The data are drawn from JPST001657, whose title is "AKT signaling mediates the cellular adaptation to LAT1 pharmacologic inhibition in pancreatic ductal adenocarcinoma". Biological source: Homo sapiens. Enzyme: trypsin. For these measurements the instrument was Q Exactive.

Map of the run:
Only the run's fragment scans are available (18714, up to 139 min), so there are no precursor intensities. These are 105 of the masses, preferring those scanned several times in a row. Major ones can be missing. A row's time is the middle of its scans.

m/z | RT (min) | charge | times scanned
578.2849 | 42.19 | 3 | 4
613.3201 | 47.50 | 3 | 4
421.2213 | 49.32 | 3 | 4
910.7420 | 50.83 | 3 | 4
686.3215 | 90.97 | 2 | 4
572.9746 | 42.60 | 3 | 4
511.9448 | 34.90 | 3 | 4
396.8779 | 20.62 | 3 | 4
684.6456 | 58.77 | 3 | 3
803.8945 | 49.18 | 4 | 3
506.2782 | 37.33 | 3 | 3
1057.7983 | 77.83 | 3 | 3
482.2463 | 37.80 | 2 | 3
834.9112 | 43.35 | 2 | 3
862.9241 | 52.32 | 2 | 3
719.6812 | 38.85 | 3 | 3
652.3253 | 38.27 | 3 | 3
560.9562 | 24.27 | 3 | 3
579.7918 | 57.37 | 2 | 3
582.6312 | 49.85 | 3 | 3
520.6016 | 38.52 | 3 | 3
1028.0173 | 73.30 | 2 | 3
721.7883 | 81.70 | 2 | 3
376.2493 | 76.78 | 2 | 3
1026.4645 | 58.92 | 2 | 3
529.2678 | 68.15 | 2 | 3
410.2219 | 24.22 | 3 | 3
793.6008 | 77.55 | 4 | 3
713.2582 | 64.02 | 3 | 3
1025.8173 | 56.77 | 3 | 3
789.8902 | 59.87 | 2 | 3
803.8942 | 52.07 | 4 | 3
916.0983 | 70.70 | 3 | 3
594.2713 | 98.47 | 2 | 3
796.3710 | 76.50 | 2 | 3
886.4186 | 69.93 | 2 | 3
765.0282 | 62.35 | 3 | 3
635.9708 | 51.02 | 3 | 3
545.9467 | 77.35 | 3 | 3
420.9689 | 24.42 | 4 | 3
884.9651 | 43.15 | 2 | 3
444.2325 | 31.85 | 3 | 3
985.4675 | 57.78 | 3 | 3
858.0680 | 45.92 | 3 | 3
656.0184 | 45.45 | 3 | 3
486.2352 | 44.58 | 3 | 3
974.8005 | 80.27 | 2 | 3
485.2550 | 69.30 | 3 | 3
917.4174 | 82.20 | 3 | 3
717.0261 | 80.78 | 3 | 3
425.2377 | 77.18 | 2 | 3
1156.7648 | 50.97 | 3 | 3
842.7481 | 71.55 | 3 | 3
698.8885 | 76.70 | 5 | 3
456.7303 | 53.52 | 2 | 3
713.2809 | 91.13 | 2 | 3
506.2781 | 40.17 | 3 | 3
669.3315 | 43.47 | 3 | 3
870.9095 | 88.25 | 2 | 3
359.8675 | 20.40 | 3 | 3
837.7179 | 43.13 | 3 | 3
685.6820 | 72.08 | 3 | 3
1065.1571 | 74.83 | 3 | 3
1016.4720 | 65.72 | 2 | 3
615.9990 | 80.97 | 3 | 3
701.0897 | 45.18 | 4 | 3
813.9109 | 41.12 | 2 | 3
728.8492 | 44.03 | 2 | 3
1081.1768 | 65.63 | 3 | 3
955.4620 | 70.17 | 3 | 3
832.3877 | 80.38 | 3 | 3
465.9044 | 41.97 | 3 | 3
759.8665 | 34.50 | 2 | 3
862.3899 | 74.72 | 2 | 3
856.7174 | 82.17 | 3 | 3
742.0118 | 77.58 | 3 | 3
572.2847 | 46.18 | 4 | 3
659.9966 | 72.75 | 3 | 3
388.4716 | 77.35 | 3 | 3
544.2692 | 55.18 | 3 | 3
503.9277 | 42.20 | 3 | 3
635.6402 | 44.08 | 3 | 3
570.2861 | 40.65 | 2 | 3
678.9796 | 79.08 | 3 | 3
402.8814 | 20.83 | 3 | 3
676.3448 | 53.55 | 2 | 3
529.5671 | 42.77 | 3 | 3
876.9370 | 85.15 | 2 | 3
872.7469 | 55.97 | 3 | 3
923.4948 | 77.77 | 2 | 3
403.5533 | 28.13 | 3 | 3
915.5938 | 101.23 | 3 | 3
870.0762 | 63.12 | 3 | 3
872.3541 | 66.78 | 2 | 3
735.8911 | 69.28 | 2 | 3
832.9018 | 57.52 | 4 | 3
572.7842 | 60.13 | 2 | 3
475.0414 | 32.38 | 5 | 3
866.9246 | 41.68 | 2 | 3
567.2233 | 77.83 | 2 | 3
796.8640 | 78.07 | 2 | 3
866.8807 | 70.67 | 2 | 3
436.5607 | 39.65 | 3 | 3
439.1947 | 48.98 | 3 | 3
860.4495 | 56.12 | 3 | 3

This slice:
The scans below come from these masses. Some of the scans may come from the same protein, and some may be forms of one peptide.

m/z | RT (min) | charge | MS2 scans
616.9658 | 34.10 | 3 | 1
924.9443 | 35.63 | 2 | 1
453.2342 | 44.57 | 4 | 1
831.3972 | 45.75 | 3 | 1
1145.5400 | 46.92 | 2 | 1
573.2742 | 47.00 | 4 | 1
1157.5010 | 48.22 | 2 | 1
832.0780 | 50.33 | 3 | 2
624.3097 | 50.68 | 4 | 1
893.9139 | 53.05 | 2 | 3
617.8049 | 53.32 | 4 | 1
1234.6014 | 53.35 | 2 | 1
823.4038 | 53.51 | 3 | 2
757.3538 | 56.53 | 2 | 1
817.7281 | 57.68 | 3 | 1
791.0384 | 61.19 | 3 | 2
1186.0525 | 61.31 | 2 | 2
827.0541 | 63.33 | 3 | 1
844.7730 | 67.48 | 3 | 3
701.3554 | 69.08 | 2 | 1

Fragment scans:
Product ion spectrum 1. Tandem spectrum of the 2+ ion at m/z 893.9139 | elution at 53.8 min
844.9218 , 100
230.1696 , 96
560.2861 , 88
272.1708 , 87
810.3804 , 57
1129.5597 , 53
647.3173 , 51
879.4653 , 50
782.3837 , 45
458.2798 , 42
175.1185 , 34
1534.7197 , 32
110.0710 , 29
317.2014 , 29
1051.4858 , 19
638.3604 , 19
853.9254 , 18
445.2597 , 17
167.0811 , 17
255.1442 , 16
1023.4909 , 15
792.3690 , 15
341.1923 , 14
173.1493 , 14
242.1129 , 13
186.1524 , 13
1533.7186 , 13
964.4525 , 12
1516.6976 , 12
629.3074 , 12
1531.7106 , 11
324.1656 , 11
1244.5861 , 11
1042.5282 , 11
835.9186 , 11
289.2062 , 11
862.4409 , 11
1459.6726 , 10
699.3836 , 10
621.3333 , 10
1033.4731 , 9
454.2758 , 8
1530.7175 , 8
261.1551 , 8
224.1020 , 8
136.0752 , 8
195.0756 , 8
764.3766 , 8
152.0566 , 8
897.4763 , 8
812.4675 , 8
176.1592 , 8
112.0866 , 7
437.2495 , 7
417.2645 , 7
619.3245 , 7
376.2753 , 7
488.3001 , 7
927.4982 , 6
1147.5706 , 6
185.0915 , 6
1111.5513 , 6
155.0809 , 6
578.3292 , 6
Fragment annotation: 175.1185 y1, 272.1708 y2, 317.2014 b1, 445.2597 b2, 560.2861 b3, 647.3173 b4, 810.3804 b5, 964.4525 b7, 1051.4858 b8, 255.1442 y2-NH3, 341.1923 y3-H3PO4, 454.2758 y4-H3PO4, 638.3604 y6-H3PO4, 879.4653 y9-H3PO4, 1042.5282 y10-H3PO4, 1129.5597 y11-H3PO4, 1244.5861 y12-H3PO4, 629.3074 b4-H2O, 792.3690 b5-H2O, 1033.4731 b8-H2O, 289.2062 a1, 417.2645 a2, 619.3245 a4, 782.3837 a5, 1023.4909 a8, 844.9218 parent-H3PO4 2+, 155.0809 int PG, 167.0811 int SP-H2O, 185.0915 int SP, 224.1020 int PGS-H2O, 242.1129 int PGS, 112.0866 R-NH3 immonium, 136.0752 Y immonium, 230.1696 tag ion
Hits:
1. (tmt)-SQDSYPGSPSLS(ph)PR (99%)

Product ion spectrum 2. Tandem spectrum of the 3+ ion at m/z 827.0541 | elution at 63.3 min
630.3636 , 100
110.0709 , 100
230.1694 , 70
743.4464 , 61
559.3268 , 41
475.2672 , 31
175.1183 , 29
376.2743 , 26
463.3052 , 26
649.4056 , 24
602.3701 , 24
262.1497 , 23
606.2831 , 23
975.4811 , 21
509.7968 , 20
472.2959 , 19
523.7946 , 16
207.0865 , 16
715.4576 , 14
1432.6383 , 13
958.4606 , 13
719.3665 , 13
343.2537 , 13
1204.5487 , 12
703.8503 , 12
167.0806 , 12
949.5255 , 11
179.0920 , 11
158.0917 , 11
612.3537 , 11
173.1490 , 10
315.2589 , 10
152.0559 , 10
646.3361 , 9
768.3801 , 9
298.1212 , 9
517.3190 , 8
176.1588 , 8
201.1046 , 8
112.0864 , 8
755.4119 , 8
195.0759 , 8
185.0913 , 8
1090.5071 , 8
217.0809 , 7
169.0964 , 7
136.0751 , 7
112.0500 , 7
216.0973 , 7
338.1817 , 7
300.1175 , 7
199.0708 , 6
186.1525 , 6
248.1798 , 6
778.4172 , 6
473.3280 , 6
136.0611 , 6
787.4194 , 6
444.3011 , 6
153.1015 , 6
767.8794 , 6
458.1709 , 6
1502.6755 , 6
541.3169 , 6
Fragment annotation: 175.1183 y1, 262.1497 y2, 606.2831 y5, 719.3665 y6, 975.4811 y8, 1090.5071 y9, 1204.5487 y10, 1432.6383 y12, 343.2537 b1, 472.2959 b2, 559.3268 b3, 630.3636 b4, 743.4464 b5, 158.0917 y1-NH3, 958.4606 y8-NH3, 541.3169 b3-H2O, 612.3537 b4-H2O, 949.5255 b7-H3PO4, 475.2672 b7-H3PO4 2+, 523.7946 b8-H3PO4 2+, 646.3361 b10-H3PO4 2+, 703.8503 b11-H3PO4 2+, 767.8794 b12-H3PO4 2+, 315.2589 a1, 444.3011 a2, 602.3701 a4, 715.4576 a5, 199.0708 int ES-H2O, 216.0973 int SQ, 217.0809 int ES, 458.1709 int PMND, 110.0709 H immonium, 112.0864 R-NH3 immonium, 230.1694 tag ion, 768.3801 b12-H3PO4 2+ M+1
Hits:
1. (tmt)-LESAIHS(ph)PMNDQQISQESR (99%)

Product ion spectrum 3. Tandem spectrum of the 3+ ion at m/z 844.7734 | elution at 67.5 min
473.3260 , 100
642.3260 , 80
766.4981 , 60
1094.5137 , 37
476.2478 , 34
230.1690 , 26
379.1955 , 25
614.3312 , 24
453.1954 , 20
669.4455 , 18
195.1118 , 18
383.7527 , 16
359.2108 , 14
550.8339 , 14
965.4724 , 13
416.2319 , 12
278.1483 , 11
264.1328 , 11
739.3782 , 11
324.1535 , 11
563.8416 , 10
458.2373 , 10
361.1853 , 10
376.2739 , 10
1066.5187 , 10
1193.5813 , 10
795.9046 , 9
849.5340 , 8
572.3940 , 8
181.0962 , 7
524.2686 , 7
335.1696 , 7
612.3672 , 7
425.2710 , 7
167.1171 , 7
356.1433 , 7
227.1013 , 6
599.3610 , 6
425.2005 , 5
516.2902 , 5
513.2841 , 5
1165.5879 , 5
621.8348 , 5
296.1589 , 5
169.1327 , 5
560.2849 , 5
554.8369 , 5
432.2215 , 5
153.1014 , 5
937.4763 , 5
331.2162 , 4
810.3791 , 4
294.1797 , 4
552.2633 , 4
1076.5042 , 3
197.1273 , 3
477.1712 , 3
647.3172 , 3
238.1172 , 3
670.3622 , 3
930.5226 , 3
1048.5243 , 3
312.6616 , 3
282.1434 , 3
Fragment annotation: 376.2739 y1, 473.3260 y2, 572.3940 y3, 669.4455 y4, 766.4981 y5, 383.7527 y5 2+, 621.8348 y9 2+, 670.3622 y10 2+, 359.2108 b1, 416.2319 b2, 513.2841 b3, 642.3260 b4, 739.3782 b5, 965.4724 b7, 1094.5137 b8, 1193.5813 b9, 849.5340 y6-H3PO4, 425.2710 y6-H3PO4 2+, 937.4763 y15-NH3 2+, 1076.5042 b8-H2O, 331.2162 a1, 614.3312 a4, 1066.5187 a8, 1165.5879 a9, 167.1171 int PP-CO, 169.1327 int VP-CO, 195.1118 int PP, 197.1273 int VP, 227.1013 int PE, 278.1483 int PPT-H2O, 294.1797 int VPP, 296.1589 int PPT, 324.1535 int PEP, 356.1433 int PEE, 453.1954 int EPPE, 477.1712 int PPTT(ph), 552.2633 int PPEEV, 230.1690 tag ion
Hits:
1. (tmt)-EGPEPPEEVPPPTT(ph)PPVPK(tmt) (98%)

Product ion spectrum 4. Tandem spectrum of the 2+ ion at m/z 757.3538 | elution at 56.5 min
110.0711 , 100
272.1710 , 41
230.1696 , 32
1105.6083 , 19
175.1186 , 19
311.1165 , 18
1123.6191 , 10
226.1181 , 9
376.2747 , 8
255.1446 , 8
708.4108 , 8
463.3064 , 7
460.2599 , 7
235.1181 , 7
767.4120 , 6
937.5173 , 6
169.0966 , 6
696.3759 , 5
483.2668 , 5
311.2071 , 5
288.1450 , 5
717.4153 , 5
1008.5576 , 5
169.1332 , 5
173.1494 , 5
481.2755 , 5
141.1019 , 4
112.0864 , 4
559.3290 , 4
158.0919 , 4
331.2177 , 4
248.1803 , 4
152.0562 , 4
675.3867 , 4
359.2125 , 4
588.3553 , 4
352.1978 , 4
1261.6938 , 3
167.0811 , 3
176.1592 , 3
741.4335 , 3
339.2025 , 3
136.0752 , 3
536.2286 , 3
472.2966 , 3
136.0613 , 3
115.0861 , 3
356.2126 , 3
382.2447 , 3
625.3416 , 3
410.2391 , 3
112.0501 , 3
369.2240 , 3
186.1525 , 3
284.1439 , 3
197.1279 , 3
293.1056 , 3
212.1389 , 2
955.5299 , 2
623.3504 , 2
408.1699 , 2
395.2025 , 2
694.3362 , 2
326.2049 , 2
Fragment annotation: 175.1186 y1, 272.1710 y2, 311.1165 b2, 408.1699 b3, 536.2286 b5, 158.0919 y1-NH3, 255.1446 y2-NH3, 483.2668 y5-H3PO4, 625.3416 y7-H3PO4, 696.3759 y8-H3PO4, 767.4120 y9-H3PO4, 937.5173 y11-H3PO4, 1008.5576 y12-H3PO4, 1105.6083 y13-H3PO4, 293.1056 b2-H2O, 141.1019 int PA-CO, 169.0966 int PA, 226.1181 int PAG, 235.1181 int HP, 339.2025 int PAGL, 410.2391 int PAGLA, 481.2755 int PAGLAA, 110.0711 H immonium, 112.0864 R-NH3 immonium
Hits:
1. (ac)-MHPAGLAAAAAGT(ph)PR (99%)

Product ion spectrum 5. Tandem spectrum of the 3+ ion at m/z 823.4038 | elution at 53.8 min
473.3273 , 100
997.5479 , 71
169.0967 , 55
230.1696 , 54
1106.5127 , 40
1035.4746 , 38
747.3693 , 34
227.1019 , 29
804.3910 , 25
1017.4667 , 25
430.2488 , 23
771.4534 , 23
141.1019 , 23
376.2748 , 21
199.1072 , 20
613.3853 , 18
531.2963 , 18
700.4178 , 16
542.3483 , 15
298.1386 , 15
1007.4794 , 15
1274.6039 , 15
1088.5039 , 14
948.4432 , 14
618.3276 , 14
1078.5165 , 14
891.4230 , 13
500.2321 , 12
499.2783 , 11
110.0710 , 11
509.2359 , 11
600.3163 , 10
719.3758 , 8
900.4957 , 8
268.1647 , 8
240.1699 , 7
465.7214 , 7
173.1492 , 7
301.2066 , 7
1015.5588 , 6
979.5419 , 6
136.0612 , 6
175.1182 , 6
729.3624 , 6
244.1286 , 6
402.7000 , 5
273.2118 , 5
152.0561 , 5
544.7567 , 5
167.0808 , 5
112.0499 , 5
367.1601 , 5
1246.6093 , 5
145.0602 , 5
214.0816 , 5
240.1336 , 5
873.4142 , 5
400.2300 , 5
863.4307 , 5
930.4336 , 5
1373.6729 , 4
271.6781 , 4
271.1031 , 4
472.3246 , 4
Fragment annotation: 376.2748 y1, 473.3273 y2, 301.2066 b1, 430.2488 b2, 531.2963 b3, 618.3276 b4, 747.3693 b5, 804.3910 b6, 891.4230 b7, 948.4432 b8, 1035.4746 b9, 1106.5127 b10, 1274.6039 b12, 1373.6729 b13, 542.3483 y3-H3PO4, 271.6781 y3-H3PO4 2+, 613.3853 y4-H3PO4, 700.4178 y5-H3PO4, 771.4534 y6-H3PO4, 900.4957 y7-H3PO4, 997.5479 y8-H3PO4, 499.2783 y8-H3PO4 2+, 600.3163 b4-H2O, 729.3624 b5-H2O, 873.4142 b7-H2O, 930.4336 b8-H2O, 1017.4667 b9-H2O, 1088.5039 b10-H2O, 273.2118 a1, 719.3758 a5, 863.4307 a7, 1007.4794 a9, 1078.5165 a10, 1246.6093 a12, 141.1019 int AP-CO, 145.0602 int GS, 169.0967 int AP, 199.1072 int PE-CO, 227.1019 int PE, 240.1336 int APA, 268.1647 int PAV, 298.1386 int PEA, 230.1696 tag ion
Hits:
1. (tmt)-AETSEGSGSAPAVPEASAS(ph)PK(tmt) (99%)

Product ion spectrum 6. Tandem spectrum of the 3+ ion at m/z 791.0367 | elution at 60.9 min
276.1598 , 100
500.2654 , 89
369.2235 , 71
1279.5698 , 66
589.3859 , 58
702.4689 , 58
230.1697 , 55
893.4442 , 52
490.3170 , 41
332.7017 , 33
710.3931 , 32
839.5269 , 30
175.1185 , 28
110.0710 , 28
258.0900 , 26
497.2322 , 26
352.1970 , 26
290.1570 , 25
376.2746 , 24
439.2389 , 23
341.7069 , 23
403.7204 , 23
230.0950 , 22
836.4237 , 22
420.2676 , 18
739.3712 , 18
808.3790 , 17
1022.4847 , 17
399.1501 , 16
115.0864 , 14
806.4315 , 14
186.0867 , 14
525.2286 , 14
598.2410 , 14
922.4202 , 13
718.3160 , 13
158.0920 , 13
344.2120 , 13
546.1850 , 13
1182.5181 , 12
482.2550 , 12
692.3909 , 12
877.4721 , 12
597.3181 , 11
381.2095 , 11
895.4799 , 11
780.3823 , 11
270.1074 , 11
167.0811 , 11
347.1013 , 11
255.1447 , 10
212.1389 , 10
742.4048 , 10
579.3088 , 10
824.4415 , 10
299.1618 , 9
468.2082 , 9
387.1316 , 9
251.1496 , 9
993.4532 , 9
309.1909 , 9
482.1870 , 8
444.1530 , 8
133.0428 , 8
Fragment annotation: 175.1185 y1, 369.2235 y3, 739.3712 y7, 836.4237 y8, 893.4442 y9, 1022.4847 y10, 1182.5181 y11, 1279.5698 y12, 344.2120 b2, 598.2410 b4, 808.3790 b6, 922.4202 b7, 993.4532 b8, 158.0920 y1-NH3, 255.1447 y2-NH3, 352.1970 y3-NH3, 500.2654 b4-H3PO4, 597.3181 b5-H3PO4, 824.4415 b7-H3PO4, 895.4799 b8-H3PO4, 780.3823 a6, 347.1013 int C(cam)EG, 387.1316 int PC(cam)E, 444.1530 int PC(cam)EG, 468.2082 int PPGSE, 133.0428 C(cam) immonium, 230.1697 tag ion
Hits:
1. (tmt)-GGSS(ph)PLNAVPC(cam)EGPPGSEPPR (70%)
2. (tmt)-GGS(ph)SPLNAVPC(cam)EGPPGSEPPR (30%)
Positional isomers that this scan does not fully resolve.

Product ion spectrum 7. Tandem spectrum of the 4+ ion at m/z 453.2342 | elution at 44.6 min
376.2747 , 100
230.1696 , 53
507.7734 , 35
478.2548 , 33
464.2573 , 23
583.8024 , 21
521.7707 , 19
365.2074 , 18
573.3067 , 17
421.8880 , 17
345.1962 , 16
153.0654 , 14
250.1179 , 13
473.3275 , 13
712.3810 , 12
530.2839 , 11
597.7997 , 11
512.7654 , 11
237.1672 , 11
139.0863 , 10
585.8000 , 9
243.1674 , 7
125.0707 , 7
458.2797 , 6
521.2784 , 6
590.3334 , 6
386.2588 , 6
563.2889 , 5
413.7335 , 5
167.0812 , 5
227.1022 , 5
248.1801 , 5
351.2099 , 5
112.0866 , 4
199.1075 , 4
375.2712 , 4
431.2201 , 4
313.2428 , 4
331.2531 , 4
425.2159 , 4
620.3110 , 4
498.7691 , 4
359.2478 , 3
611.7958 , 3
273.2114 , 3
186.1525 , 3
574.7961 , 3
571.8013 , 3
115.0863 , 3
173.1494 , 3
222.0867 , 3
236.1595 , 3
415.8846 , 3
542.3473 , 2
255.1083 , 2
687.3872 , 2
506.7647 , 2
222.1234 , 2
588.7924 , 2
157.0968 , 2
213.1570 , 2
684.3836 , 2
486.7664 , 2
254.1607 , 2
Fragment annotation: 376.2747 y1, 473.3275 y2, 237.1672 y2 2+, 345.1962 b1, 458.2797 b2, 573.3067 b3, 365.2074 b4 2+, 413.7335 b5 2+, 478.2548 b6 2+, 521.7707 b7 2+, 585.8000 b8 2+, 359.2478 y1-NH3, 542.3473 y3-H3PO4, 712.3810 b4-NH3, 512.7654 b7-H2O 2+, 620.3110 b9-H3PO4 2+, 199.1075 int PE-CO, 227.1022 int PE, 254.1607 int RP, 112.0866 R-NH3 immonium, 230.1696 tag ion
Hits:
1. (tmt)-DLDRPESQS(ph)PK(tmt) (90%)
2. (tmt)-DLDRPES(ph)QSPK(tmt) (10%)
Positional isomers that this scan does not fully resolve.

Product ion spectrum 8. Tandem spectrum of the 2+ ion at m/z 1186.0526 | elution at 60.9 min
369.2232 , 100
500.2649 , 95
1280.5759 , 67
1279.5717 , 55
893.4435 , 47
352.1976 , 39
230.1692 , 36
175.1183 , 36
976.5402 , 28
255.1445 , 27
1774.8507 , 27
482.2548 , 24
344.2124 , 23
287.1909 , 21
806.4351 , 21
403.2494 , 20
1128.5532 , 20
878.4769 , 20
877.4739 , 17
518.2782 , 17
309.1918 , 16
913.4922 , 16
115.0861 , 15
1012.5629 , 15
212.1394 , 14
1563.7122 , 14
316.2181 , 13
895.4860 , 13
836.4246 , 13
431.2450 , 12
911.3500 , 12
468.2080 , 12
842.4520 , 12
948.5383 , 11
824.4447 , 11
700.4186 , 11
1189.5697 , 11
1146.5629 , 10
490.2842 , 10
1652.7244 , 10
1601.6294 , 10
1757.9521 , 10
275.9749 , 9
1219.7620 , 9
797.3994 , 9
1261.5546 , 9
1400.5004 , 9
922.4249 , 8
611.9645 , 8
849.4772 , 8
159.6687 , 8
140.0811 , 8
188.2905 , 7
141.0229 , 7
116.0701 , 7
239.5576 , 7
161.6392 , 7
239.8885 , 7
Fragment annotation: 175.1183 y1, 369.2232 y3, 836.4246 y8, 893.4435 y9, 1279.5717 y12, 1563.7122 y15, 287.1909 b1, 344.2124 b2, 431.2450 b3, 922.4249 b7, 1189.5697 b10, 255.1445 y2-NH3, 352.1976 y3-NH3, 1261.5546 y12-H2O, 500.2649 b4-H3PO4, 824.4447 b7-H3PO4, 895.4860 b8-H3PO4, 316.2181 a2, 403.2494 a3, 468.2080 int PPGSE, 230.1692 tag ion, 1280.5759 y12 M+1
Hits:
1. (tmt)-GGSS(ph)PLNAVPC(cam)EGPPGSEPPR (99%)

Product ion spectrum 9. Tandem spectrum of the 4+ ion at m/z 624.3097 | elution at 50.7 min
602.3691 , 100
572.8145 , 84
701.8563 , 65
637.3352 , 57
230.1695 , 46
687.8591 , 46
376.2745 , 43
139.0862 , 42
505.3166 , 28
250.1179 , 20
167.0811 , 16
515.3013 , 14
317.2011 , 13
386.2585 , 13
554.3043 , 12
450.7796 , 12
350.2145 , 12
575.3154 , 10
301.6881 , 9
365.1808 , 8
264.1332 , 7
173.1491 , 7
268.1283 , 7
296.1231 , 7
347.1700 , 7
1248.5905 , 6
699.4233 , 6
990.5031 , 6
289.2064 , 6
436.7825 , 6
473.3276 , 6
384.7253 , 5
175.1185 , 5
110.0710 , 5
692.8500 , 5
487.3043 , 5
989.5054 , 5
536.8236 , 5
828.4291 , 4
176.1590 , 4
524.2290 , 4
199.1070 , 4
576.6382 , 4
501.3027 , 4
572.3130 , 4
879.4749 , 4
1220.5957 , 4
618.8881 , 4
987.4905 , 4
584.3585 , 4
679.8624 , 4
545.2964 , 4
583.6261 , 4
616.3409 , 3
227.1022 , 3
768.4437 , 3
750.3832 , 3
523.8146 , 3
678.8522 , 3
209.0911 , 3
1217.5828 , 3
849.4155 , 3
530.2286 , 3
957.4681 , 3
Fragment annotation: 376.2745 y1, 505.3166 y2, 602.3691 y3, 301.6881 y3 2+, 699.4233 y4, 350.2145 y4 2+, 317.2011 b1, 386.2585 b3 2+, 450.7796 b4 2+, 515.3013 b5 2+, 572.8145 b6 2+, 637.3352 b7 2+, 701.8563 b8 2+, 750.3832 b9 2+, 487.3043 y2-H2O, 584.3585 y3-H2O, 768.4437 y5-H3PO4, 384.7253 y5-H3PO4 2+, 692.8500 b8-H2O 2+, 849.4155 b11-H3PO4 2+, 289.2064 a1, 199.1070 int EP-CO, 209.0911 int EP-H2O, 227.1022 int EP, 828.4291 int PK(tmt)EED, 957.4681 int PK(tmt)EEDE, 230.1695 tag ion
Hits:
1. (tmt)-SPK(tmt)EEDEEPES(ph)PPEK(tmt) (99%)

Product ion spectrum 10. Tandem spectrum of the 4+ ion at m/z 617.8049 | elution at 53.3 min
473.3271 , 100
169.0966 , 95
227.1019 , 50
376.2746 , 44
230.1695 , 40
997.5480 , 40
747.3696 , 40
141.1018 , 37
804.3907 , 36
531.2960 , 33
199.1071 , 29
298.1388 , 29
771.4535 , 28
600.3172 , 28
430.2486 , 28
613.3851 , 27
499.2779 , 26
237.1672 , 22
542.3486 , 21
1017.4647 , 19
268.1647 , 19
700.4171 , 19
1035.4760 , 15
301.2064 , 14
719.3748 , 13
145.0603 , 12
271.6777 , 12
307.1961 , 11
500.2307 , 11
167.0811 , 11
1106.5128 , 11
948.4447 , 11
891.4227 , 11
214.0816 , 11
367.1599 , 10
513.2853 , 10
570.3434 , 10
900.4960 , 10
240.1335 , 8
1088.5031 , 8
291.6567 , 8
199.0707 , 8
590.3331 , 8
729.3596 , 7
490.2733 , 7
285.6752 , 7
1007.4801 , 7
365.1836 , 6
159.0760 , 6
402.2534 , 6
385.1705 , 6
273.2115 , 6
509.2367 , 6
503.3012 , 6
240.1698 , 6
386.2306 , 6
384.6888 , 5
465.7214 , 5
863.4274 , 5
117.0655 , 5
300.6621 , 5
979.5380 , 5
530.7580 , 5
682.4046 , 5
The same neutral mass as scan 5, in a different charge state and at about the same time. Shared peaks include scan 5's b5, b6, b7, b8, b9, b10, y1 and y2.
Fragment annotation: 376.2746 y1, 473.3271 y2, 237.1672 y2 2+, 301.2064 b1, 430.2486 b2, 531.2960 b3, 747.3696 b5, 804.3907 b6, 891.4227 b7, 948.4447 b8, 1035.4760 b9, 1106.5128 b10, 542.3486 y3-H3PO4, 271.6777 y3-H3PO4 2+, 613.3851 y4-H3PO4, 307.1961 y4-H3PO4 2+, 700.4171 y5-H3PO4, 771.4535 y6-H3PO4, 386.2306 y6-H3PO4 2+, 900.4960 y7-H3PO4, 997.5480 y8-H3PO4, 499.2779 y8-H3PO4 2+, 513.2853 b3-H2O, 600.3172 b4-H2O, 729.3596 b5-H2O, 1017.4647 b9-H2O, 1088.5031 b10-H2O, 273.2115 a1, 402.2534 a2, 503.3012 a3, 719.3748 a5, 863.4274 a7, 1007.4801 a9, 117.0655 int GS-CO, 141.1018 int AP-CO, 145.0603 int GS, 159.0760 int SA, 169.0966 int AP, 199.1071 int PE-CO, 227.1019 int PE, 240.1335 int APA, 268.1647 int PAV, 298.1388 int PEA, 385.1705 int PEAS, 230.1695 tag ion
Hits:
1. (tmt)-AETSEGSGSAPAVPEASAS(ph)PK(tmt) (99%)

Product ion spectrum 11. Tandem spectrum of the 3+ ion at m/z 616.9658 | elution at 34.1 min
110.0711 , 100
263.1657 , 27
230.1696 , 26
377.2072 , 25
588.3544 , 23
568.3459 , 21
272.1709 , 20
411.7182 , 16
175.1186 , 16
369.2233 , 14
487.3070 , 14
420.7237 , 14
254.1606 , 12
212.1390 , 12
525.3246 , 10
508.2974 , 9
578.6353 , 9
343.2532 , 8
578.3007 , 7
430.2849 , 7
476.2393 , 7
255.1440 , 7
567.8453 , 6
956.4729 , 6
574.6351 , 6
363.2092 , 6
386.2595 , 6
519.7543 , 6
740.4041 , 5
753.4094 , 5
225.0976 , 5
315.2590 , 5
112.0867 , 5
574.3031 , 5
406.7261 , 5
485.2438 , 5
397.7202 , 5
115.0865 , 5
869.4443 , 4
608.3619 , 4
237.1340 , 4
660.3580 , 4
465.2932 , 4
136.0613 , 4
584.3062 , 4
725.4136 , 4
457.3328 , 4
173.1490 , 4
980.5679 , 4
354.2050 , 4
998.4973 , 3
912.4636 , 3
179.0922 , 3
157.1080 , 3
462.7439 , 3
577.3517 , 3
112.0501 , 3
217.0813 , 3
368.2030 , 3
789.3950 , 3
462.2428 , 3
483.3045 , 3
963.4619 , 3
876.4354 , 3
Fragment annotation: 175.1186 y1, 272.1709 y2, 525.3246 y4, 263.1657 y4 2+, 343.2532 b1, 430.2849 b2, 487.3070 b3, 753.4094 b5, 377.2072 b5 2+, 420.7237 b6 2+, 485.2438 b7 2+, 157.1080 y1-H2O, 254.1606 y2-H2O, 255.1440 y2-NH3, 508.2974 y4-NH3, 608.3619 y5-H3PO4, 998.4973 y9-H3PO4, 368.2030 b5-H2O 2+, 411.7182 b6-H2O 2+, 476.2393 b7-H2O 2+, 519.7543 b8-H2O 2+, 315.2590 a1, 725.4136 a5, 584.3062 parent-H3PO4 3+, 217.0813 int SE, 225.0976 int HS, 110.0711 H immonium, 112.0867 R-NH3 immonium, 230.1696 tag ion
Hits:
1. (tmt)-LSGEHSESST(ph)PRPR (70%)
2. (tmt)-LSGEHSES(ph)STPRPR (15%)
3. (tmt)-LSGEHS(ph)ESSTPRPR (10%)
Positional isomers that this scan does not fully resolve.

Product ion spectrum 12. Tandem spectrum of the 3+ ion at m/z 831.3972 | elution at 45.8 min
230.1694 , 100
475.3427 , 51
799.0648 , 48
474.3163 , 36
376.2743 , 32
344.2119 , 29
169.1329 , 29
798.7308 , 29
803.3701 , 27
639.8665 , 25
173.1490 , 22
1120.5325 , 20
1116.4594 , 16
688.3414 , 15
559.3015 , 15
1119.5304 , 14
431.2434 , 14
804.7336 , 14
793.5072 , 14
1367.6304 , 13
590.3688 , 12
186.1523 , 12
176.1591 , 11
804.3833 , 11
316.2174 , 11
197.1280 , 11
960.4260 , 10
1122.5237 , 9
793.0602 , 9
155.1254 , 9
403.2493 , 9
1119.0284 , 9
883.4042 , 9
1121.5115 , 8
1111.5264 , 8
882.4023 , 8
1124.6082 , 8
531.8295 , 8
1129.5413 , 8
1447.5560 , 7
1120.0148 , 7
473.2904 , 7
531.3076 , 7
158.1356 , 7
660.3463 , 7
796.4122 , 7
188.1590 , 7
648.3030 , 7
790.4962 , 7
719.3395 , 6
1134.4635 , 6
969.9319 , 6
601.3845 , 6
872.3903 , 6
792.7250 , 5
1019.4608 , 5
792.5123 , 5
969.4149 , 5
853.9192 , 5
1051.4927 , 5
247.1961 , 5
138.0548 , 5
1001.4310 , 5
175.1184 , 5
Fragment annotation: 376.2743 y1, 475.3427 y2, 590.3688 y3, 474.3163 y4 2+, 531.8295 y5 2+, 639.8665 y7 2+, 344.2119 b1, 431.2434 b2, 559.3015 b3, 688.3414 b4, 803.3701 b5, 796.4122 y10-H3PO4 2+, 853.9192 y11-H3PO4 2+, 872.3903 b6-H3PO4, 1001.4310 b7-H3PO4, 1116.4594 b8-H3PO4, 1447.5560 b11-H3PO4, 960.4260 b13-H3PO4 2+, 316.2174 a1, 403.2493 a2, 531.3076 a3, 660.3463 a4, 798.7308 parent-H3PO4 3+, 473.2904 int DK(tmt), 230.1694 tag ion, 799.0648 parent-H3PO4 3+ M+1
Hits:
1. (tmt)-NSQEDS(ph)EDSEDK(tmt)DVK(tmt) (95%)

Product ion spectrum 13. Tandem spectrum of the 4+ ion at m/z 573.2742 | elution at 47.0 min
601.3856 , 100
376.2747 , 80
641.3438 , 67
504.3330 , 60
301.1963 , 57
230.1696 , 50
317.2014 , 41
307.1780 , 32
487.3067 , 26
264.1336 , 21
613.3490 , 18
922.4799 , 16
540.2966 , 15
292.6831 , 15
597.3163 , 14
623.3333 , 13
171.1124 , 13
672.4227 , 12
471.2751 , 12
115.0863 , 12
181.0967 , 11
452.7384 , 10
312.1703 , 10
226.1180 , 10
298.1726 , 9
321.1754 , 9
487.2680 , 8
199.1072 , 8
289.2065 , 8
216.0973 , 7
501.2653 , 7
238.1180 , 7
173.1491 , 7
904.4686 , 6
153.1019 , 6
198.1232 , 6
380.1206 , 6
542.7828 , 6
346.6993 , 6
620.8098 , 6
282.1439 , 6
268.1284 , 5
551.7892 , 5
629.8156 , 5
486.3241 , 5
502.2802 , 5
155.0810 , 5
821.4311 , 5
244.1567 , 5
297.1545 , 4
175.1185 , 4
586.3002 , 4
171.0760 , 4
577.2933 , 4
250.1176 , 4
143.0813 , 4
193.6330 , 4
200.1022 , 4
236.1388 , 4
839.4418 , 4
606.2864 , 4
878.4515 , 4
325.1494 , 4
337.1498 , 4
Fragment annotation: 376.2747 y1, 504.3330 y2, 601.3856 y3, 301.1963 y3 2+, 672.4227 y4, 317.2014 b1, 471.2751 b3, 486.3241 y2-H2O, 487.3067 y2-NH3, 244.1567 y2-NH3 2+, 292.6831 y3-NH3 2+, 540.2966 b4-H3PO4, 641.3438 b5-H3PO4, 839.4418 b7-H3PO4, 289.2065 a1, 155.0810 int PG, 171.1124 int TP-CO, 181.0967 int TP-H2O, 198.1232 int PQ-CO, 199.1072 int TP, 200.1022 int QA, 216.0973 int SQ, 226.1180 int PQ, 297.1545 int QAP, 380.1206 int PTT(ph), 230.1696 tag ion
Hits:
1. (tmt)-SPGS(ph)TPTT(ph)PTSSQAPQK(tmt) (35%)
2. (tmt)-SPGST(ph)PTT(ph)PTSSQAPQK(tmt) (30%)
3. (tmt)-SPGS(ph)TPTTPTS(ph)SQAPQK(tmt) (5%)
4. (tmt)-SPGS(ph)TPTTPT(ph)SSQAPQK(tmt) (5%)
5. another sequence or form (25%)
Positional isomers that this scan does not fully resolve.

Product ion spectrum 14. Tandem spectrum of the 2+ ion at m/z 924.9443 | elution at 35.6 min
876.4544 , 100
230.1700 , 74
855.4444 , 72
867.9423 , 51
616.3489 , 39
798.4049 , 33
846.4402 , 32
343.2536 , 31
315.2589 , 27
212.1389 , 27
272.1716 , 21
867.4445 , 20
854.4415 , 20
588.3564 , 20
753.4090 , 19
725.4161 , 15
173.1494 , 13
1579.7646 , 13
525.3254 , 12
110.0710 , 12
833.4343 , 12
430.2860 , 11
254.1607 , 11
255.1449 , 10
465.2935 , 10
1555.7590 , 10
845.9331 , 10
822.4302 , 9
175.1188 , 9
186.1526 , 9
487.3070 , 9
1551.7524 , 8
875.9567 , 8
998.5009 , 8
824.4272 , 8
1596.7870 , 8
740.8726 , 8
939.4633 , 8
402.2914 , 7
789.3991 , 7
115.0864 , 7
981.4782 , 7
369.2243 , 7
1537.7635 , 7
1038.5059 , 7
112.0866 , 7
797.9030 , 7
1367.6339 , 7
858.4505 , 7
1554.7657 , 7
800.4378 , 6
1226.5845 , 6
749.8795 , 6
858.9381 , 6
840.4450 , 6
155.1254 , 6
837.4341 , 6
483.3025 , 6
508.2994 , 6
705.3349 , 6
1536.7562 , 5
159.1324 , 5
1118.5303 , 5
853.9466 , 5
Fragment annotation: 175.1188 y1, 272.1716 y2, 525.3254 y4, 343.2536 b1, 430.2860 b2, 487.3070 b3, 616.3489 b4, 753.4090 b5, 840.4450 b6, 254.1607 y2-H2O, 255.1449 y2-NH3, 508.2994 y4-NH3, 998.5009 y9-H3PO4, 822.4302 b6-H2O, 1038.5059 b8-H2O, 1226.5845 b10-H3PO4, 315.2589 a1, 402.2914 a2, 588.3564 a4, 725.4161 a5, 875.9567 parent-H3PO4 2+, 110.0710 H immonium, 112.0866 R-NH3 immonium, 230.1700 tag ion
Hits:
1. (tmt)-LSGEHSESST(ph)PRPR (80%)
2. (tmt)-LSGEHSES(ph)STPRPR (10%)
3. (tmt)-LSGEHSESS(ph)TPRPR (5%)
Positional isomers that this scan does not fully resolve.

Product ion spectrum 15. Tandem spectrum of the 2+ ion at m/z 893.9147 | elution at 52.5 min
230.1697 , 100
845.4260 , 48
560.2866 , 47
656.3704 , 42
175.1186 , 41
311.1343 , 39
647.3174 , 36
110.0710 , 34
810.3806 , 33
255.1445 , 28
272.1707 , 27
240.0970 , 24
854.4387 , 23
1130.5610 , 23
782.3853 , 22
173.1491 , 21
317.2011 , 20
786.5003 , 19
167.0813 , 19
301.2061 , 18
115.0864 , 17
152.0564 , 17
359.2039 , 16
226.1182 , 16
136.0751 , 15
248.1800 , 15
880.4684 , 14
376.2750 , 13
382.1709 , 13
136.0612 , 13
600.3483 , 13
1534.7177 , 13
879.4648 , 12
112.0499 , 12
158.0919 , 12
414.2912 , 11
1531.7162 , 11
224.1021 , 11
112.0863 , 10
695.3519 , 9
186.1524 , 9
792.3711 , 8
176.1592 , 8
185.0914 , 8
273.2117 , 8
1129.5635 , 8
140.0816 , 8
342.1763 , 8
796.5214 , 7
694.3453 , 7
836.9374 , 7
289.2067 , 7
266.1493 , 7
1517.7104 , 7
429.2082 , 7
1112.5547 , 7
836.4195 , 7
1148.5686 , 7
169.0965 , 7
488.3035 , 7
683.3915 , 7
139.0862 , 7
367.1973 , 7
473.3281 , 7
The same precursor as scan 1. A modification may sit on another residue here, which would move the fragments between the two sites. Recurring here: that scan's b1, b3, b4, b5, y1 and y2.
Fragment annotation: 175.1186 y1, 272.1707 y2, 359.2039 y3, 656.3704 y6, 317.2011 b1, 560.2866 b3, 647.3174 b4, 810.3806 b5, 158.0919 y1-NH3, 255.1445 y2-NH3, 342.1763 y3-NH3, 879.4648 y9-H3PO4, 1129.5635 y11-H3PO4, 792.3711 b5-H2O, 289.2067 a1, 782.3853 a5, 112.0863 R-NH3 immonium, 136.0751 Y immonium, 230.1697 tag ion
Hits:
1. (tmt)-SQDSYPGS(ph)PSLSPR (99%)

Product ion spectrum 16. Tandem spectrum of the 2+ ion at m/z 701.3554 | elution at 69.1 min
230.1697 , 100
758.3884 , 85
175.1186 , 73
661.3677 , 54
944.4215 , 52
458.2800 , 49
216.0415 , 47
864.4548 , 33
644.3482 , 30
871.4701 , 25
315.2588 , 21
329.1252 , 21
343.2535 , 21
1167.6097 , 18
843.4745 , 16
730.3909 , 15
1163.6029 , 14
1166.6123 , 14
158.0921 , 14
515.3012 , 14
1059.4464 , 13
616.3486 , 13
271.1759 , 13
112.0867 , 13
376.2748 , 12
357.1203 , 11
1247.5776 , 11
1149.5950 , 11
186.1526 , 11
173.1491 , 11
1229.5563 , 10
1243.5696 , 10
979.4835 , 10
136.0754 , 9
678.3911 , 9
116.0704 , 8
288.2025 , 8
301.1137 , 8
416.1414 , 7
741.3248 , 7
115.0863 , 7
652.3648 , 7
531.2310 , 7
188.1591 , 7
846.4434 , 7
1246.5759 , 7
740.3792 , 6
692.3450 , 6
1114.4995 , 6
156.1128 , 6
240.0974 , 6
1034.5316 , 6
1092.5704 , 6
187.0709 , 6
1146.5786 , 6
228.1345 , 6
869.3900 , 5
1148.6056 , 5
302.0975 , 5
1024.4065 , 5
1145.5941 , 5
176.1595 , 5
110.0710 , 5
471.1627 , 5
Fragment annotation: 175.1186 y1, 288.2025 y2, 531.2310 y3, 944.4215 y7, 1059.4464 y8, 343.2535 b1, 458.2800 b2, 515.3012 b3, 644.3482 b4, 758.3884 b5, 871.4701 b6, 1114.4995 b7, 158.0921 y1-NH3, 271.1759 y2-NH3, 741.3248 y5-NH3, 869.3900 y6-H2O, 740.3792 b5-H2O, 315.2588 a1, 616.3486 a4, 730.3909 a5, 843.4745 a6, 652.3648 parent-H3PO4 2+, 692.3450 parent-H2O 2+, 187.0709 int GE, 228.1345 int NI, 301.1137 int GEN, 302.0975 int DGE, 329.1252 int IY(ph)-CO, 357.1203 int IY(ph), 416.1414 int DGEN, 471.1627 int NIY(ph), 112.0867 R-NH3 immonium, 136.0754 Y immonium, 216.0415 Y(ph) immonium, 230.1697 tag ion
Hits:
1. (tmt)-LDGENIY(ph)IR (99%)

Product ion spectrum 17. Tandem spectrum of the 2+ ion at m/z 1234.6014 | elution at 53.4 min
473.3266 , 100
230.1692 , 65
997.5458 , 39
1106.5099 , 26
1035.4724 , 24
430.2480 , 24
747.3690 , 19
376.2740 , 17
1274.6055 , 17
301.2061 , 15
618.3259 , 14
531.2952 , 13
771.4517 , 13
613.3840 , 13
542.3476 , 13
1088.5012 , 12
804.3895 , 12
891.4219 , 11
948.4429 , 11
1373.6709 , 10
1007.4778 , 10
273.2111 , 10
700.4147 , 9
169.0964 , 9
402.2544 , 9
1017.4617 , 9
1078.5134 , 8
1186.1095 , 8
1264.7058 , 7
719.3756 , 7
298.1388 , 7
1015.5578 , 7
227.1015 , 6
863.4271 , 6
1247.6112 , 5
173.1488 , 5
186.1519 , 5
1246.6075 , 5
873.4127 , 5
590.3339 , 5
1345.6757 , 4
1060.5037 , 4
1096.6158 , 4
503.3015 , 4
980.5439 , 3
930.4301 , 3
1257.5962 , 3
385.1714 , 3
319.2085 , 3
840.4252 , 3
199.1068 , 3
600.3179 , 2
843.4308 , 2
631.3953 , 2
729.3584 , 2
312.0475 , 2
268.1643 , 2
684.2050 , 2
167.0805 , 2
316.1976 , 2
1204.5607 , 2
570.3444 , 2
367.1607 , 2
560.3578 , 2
Same neutral mass as scan 5, in a different charge state and at about the same time. Recurring here: that scan's b7, b8, b9, b10, b12, b13, y1 and y2.
Fragment annotation: 376.2740 y1, 473.3266 y2, 301.2061 b1, 430.2480 b2, 531.2952 b3, 618.3259 b4, 747.3690 b5, 804.3895 b6, 891.4219 b7, 948.4429 b8, 1035.4724 b9, 1106.5099 b10, 1274.6055 b12, 1373.6709 b13, 542.3476 y3-H3PO4, 613.3840 y4-H3PO4, 700.4147 y5-H3PO4, 771.4517 y6-H3PO4, 997.5458 y8-H3PO4, 1096.6158 y9-H3PO4, 1247.6112 y10-H2O, 1264.7058 y11-H3PO4, 600.3179 b4-H2O, 729.3584 b5-H2O, 873.4127 b7-H2O, 930.4301 b8-H2O, 1017.4617 b9-H2O, 1088.5012 b10-H2O, 273.2111 a1, 402.2544 a2, 503.3015 a3, 590.3339 a4, 719.3756 a5, 863.4271 a7, 1007.4778 a9, 1078.5134 a10, 1246.6075 a12, 1345.6757 a13, 169.0964 int AP, 199.1068 int PE-CO, 227.1015 int PE, 268.1643 int PAV, 298.1388 int PEA, 385.1714 int PEAS, 230.1692 tag ion
Hits:
1. (tmt)-AETSEGSGSAPAVPEASAS(ph)PK(tmt) (60%)
2. (tmt)-AETSEGSGSAPAVPEAS(ph)ASPK(tmt) (40%)
Positional isomers that this scan does not fully resolve.

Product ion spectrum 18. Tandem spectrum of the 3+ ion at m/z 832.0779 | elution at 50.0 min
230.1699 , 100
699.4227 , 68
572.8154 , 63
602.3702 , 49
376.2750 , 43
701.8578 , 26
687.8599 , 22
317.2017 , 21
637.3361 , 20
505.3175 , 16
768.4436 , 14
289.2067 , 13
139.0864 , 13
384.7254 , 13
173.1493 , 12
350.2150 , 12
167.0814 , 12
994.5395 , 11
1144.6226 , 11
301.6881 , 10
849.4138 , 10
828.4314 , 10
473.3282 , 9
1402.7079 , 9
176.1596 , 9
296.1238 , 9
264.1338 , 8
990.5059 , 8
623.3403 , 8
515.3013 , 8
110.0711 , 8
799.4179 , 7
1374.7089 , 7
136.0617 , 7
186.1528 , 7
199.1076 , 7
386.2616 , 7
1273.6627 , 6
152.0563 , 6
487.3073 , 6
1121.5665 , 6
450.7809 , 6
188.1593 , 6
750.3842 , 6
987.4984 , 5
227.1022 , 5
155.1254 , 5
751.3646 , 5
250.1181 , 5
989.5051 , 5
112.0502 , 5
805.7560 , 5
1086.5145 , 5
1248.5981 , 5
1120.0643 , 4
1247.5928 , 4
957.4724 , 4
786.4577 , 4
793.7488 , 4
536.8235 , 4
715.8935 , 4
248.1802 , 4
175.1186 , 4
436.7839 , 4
Same neutral mass as scan 9, in a different charge state. Shared peaks include that scan's b8 2+, b9 2+, y1, y2, y3, y3 2+, y4 and y4 2+.
Fragment annotation: 376.2750 y1, 505.3175 y2, 602.3702 y3, 301.6881 y3 2+, 699.4227 y4, 350.2150 y4 2+, 317.2017 b1, 386.2616 b3 2+, 450.7809 b4 2+, 515.3013 b5 2+, 1144.6226 b6, 572.8154 b6 2+, 1273.6627 b7, 637.3361 b7 2+, 1402.7079 b8, 701.8578 b8 2+, 750.3842 b9 2+, 487.3073 y2-H2O, 768.4436 y5-H3PO4, 384.7254 y5-H3PO4 2+, 994.5395 y7-H3PO4, 849.4138 b11-H3PO4 2+, 289.2067 a1, 1374.7089 a8, 799.4179 parent-H3PO4 3+, 199.1076 int EP-CO, 227.1022 int EP, 828.4314 int PK(tmt)EED, 957.4724 int PK(tmt)EEDE, 230.1699 tag ion
Hits:
1. (tmt)-SPK(tmt)EEDEEPES(ph)PPEK(tmt) (99%)

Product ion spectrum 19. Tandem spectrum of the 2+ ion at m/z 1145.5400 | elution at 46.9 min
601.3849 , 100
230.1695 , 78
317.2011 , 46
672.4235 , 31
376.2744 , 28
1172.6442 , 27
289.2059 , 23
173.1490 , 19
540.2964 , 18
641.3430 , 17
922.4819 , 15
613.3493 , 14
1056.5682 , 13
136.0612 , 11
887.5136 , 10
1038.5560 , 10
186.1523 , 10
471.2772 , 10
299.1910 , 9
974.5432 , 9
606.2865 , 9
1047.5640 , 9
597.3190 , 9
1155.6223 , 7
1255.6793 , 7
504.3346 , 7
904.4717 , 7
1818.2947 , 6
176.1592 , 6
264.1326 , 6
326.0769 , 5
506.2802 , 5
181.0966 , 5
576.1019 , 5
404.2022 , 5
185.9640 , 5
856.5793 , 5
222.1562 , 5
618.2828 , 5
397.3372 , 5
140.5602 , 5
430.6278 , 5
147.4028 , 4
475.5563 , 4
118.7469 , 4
Fragment annotation: 376.2744 y1, 504.3346 y2, 601.3849 y3, 672.4235 y4, 887.5136 y6, 974.5432 y7, 1172.6442 y9, 317.2011 b1, 471.2772 b3, 1155.6223 y9-NH3, 1255.6793 y10-H3PO4, 540.2964 b4-H3PO4, 641.3430 b5-H3PO4, 289.2059 a1, 230.1695 tag ion
Hits:
1. (tmt)-SPGS(ph)TPTT(ph)PTSSQAPQK(tmt) (50%)
2. (tmt)-SPGST(ph)PTT(ph)PTSSQAPQK(tmt) (45%)
Positional isomers that this scan does not fully resolve.

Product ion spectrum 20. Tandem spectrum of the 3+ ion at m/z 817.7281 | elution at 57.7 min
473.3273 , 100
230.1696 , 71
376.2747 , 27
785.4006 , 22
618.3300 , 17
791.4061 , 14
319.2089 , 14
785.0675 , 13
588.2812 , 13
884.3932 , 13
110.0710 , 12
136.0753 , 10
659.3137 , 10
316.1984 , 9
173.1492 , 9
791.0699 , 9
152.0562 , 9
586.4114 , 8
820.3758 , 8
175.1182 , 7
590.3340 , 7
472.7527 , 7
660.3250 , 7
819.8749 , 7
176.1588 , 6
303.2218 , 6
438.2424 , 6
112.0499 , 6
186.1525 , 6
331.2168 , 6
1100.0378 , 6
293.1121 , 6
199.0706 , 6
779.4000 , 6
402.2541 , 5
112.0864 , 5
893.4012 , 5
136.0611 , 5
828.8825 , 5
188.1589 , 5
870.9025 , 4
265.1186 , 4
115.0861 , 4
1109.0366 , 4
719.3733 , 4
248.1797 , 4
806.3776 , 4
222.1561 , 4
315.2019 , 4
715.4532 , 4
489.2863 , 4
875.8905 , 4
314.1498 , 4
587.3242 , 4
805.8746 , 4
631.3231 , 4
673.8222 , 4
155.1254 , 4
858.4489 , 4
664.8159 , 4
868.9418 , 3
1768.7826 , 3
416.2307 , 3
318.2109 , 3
Fragment annotation: 376.2747 y1, 473.3273 y2, 586.4114 y3, 715.4532 y4, 331.2168 b1, 402.2541 b2, 489.2863 b3, 618.3300 b4, 719.3733 b5, 438.2424 b6 2+, 858.4489 b6-NH3, 472.7527 b7-H3PO4 2+, 673.8222 b11-H3PO4 2+, 819.8749 b13-H3PO4 2+, 884.3932 b14-H3PO4 2+, 303.2218 a1, 590.3340 a4, 785.0675 parent-H3PO4 3+, 265.1186 int EY-CO, 293.1121 int EY, 112.0864 R-NH3 immonium, 136.0753 Y immonium, 230.1696 tag ion, 785.4006 parent-H3PO4 3+ M+1, 820.3758 b13-H3PO4 2+ M+1
Hits:
1. (tmt)-TASETRS(ph)EGSEYEEIPK(tmt) (85%)
2. (tmt)-TASETRSEGS(ph)EYEEIPK(tmt) (10%)
Positional isomers that this scan does not fully resolve.

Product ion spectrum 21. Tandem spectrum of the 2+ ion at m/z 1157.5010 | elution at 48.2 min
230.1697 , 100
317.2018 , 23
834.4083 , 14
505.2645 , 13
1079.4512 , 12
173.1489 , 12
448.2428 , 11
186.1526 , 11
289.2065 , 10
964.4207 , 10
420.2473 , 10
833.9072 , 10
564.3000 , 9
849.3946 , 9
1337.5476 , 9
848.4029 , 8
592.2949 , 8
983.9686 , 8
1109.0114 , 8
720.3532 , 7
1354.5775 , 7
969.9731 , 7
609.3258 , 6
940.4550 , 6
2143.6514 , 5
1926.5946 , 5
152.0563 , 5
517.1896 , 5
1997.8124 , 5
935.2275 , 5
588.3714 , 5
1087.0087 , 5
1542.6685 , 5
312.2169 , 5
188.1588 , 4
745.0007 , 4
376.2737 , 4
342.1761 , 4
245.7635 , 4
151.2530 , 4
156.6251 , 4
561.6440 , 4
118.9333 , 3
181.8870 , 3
Fragment annotation: 1997.8124 y16, 317.2018 b1, 448.2428 b2, 505.2645 b3, 592.2949 b4, 720.3532 b5, 849.3946 b6, 964.4207 b7, 1079.4512 b8, 1337.5476 b11, 289.2065 a1, 420.2473 a2, 564.3000 a4, 230.1697 tag ion
Hits:
1. (tmt)-SMGSQEDDSGNK(tmt)PS(ph)SYS (30%)
2. (tmt)-SMGSQEDDSGNK(tmt)PSS(ph)YS (30%)
3. (tmt)-SMGSQEDDSGNK(tmt)PSSY(ph)S (25%)
4. (tmt)-SMGSQEDDSGNK(tmt)PSSYS(ph) (10%)
Positional isomers that this scan does not fully resolve.

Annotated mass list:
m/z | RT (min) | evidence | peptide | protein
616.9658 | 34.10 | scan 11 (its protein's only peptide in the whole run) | (tmt)-LSGEHSESST(ph)PRPR (site uncertain) | POGZ (rests on one peptide)
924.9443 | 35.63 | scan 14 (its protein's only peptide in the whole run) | (tmt)-LSGEHSESST(ph)PRPR (site uncertain) | POGZ (rests on one peptide)
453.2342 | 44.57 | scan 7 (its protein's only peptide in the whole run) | (tmt)-DLDRPESQS(ph)PK(tmt) (site uncertain) | GTF3C2 (rests on one peptide)
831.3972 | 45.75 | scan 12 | (tmt)-NSQEDS(ph)EDSEDK(tmt)DVK(tmt) | NUCKS1
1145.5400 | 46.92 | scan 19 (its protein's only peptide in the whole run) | (tmt)-SPGS(ph)TPTT(ph)PTSSQAPQK(tmt) (site uncertain) | NUP214 (rests on one peptide)
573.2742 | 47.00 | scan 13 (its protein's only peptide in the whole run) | (tmt)-SPGS(ph)TPTT(ph)PTSSQAPQK(tmt) (only a guess) | NUP214, if the peptide is right (rests on one peptide)
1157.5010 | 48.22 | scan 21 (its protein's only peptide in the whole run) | (tmt)-SMGSQEDDSGNK(tmt)PS(ph)SYS (site uncertain) | COPS3 (rests on one peptide)
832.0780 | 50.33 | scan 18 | (tmt)-SPK(tmt)EEDEEPES(ph)PPEK(tmt) | NUCKS1
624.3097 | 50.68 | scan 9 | (tmt)-SPK(tmt)EEDEEPES(ph)PPEK(tmt) | NUCKS1
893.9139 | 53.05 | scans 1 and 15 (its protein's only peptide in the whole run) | (tmt)-SQDSYPGS(ph)PSLSPR | RANBP10 (rests on one peptide)
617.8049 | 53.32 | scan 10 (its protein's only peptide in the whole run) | (tmt)-AETSEGSGSAPAVPEASAS(ph)PK(tmt) | MECP2 (rests on one peptide)
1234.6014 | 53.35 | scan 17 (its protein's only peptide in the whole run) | (tmt)-AETSEGSGSAPAVPEASAS(ph)PK(tmt) (site uncertain) | MECP2 (rests on one peptide)
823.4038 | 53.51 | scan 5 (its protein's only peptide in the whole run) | (tmt)-AETSEGSGSAPAVPEASAS(ph)PK(tmt) | MECP2 (rests on one peptide)
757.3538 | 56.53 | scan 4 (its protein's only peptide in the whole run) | (ac)-MHPAGLAAAAAGT(ph)PR | YIF1B (rests on one peptide)
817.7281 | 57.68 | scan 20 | (tmt)-TASETRS(ph)EGSEYEEIPK(tmt) (site uncertain) | PRRC2A
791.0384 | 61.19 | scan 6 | (tmt)-GGSS(ph)PLNAVPC(cam)EGPPGSEPPR (site uncertain) | PRRC2A
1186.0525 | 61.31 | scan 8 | (tmt)-GGSS(ph)PLNAVPC(cam)EGPPGSEPPR | PRRC2A
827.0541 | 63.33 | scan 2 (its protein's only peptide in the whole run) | (tmt)-LESAIHS(ph)PMNDQQISQESR | RESF1 (rests on one peptide)
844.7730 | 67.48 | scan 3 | (tmt)-EGPEPPEEVPPPTT(ph)PPVPK(tmt) | PRRC2A
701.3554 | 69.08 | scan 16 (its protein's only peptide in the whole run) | (tmt)-LDGENIY(ph)IR | EPB41 (rests on one peptide)

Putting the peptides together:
- Scans 3, 6, 8 and 20: 3 peptides of Protein PRRC2A (PRRC2A, P48634). These scans cover residues 597-615, 1083-1099 and 1688-1708 of its 2157 residues.
- Scans 9, 12 and 18: 2 peptides of Nuclear ubiquitous casein and cyclin-dependent kinase substrate 1 (NUCKS1, Q9H1E3). These scans cover residues 53-67 and 204-218 of its 243 residues.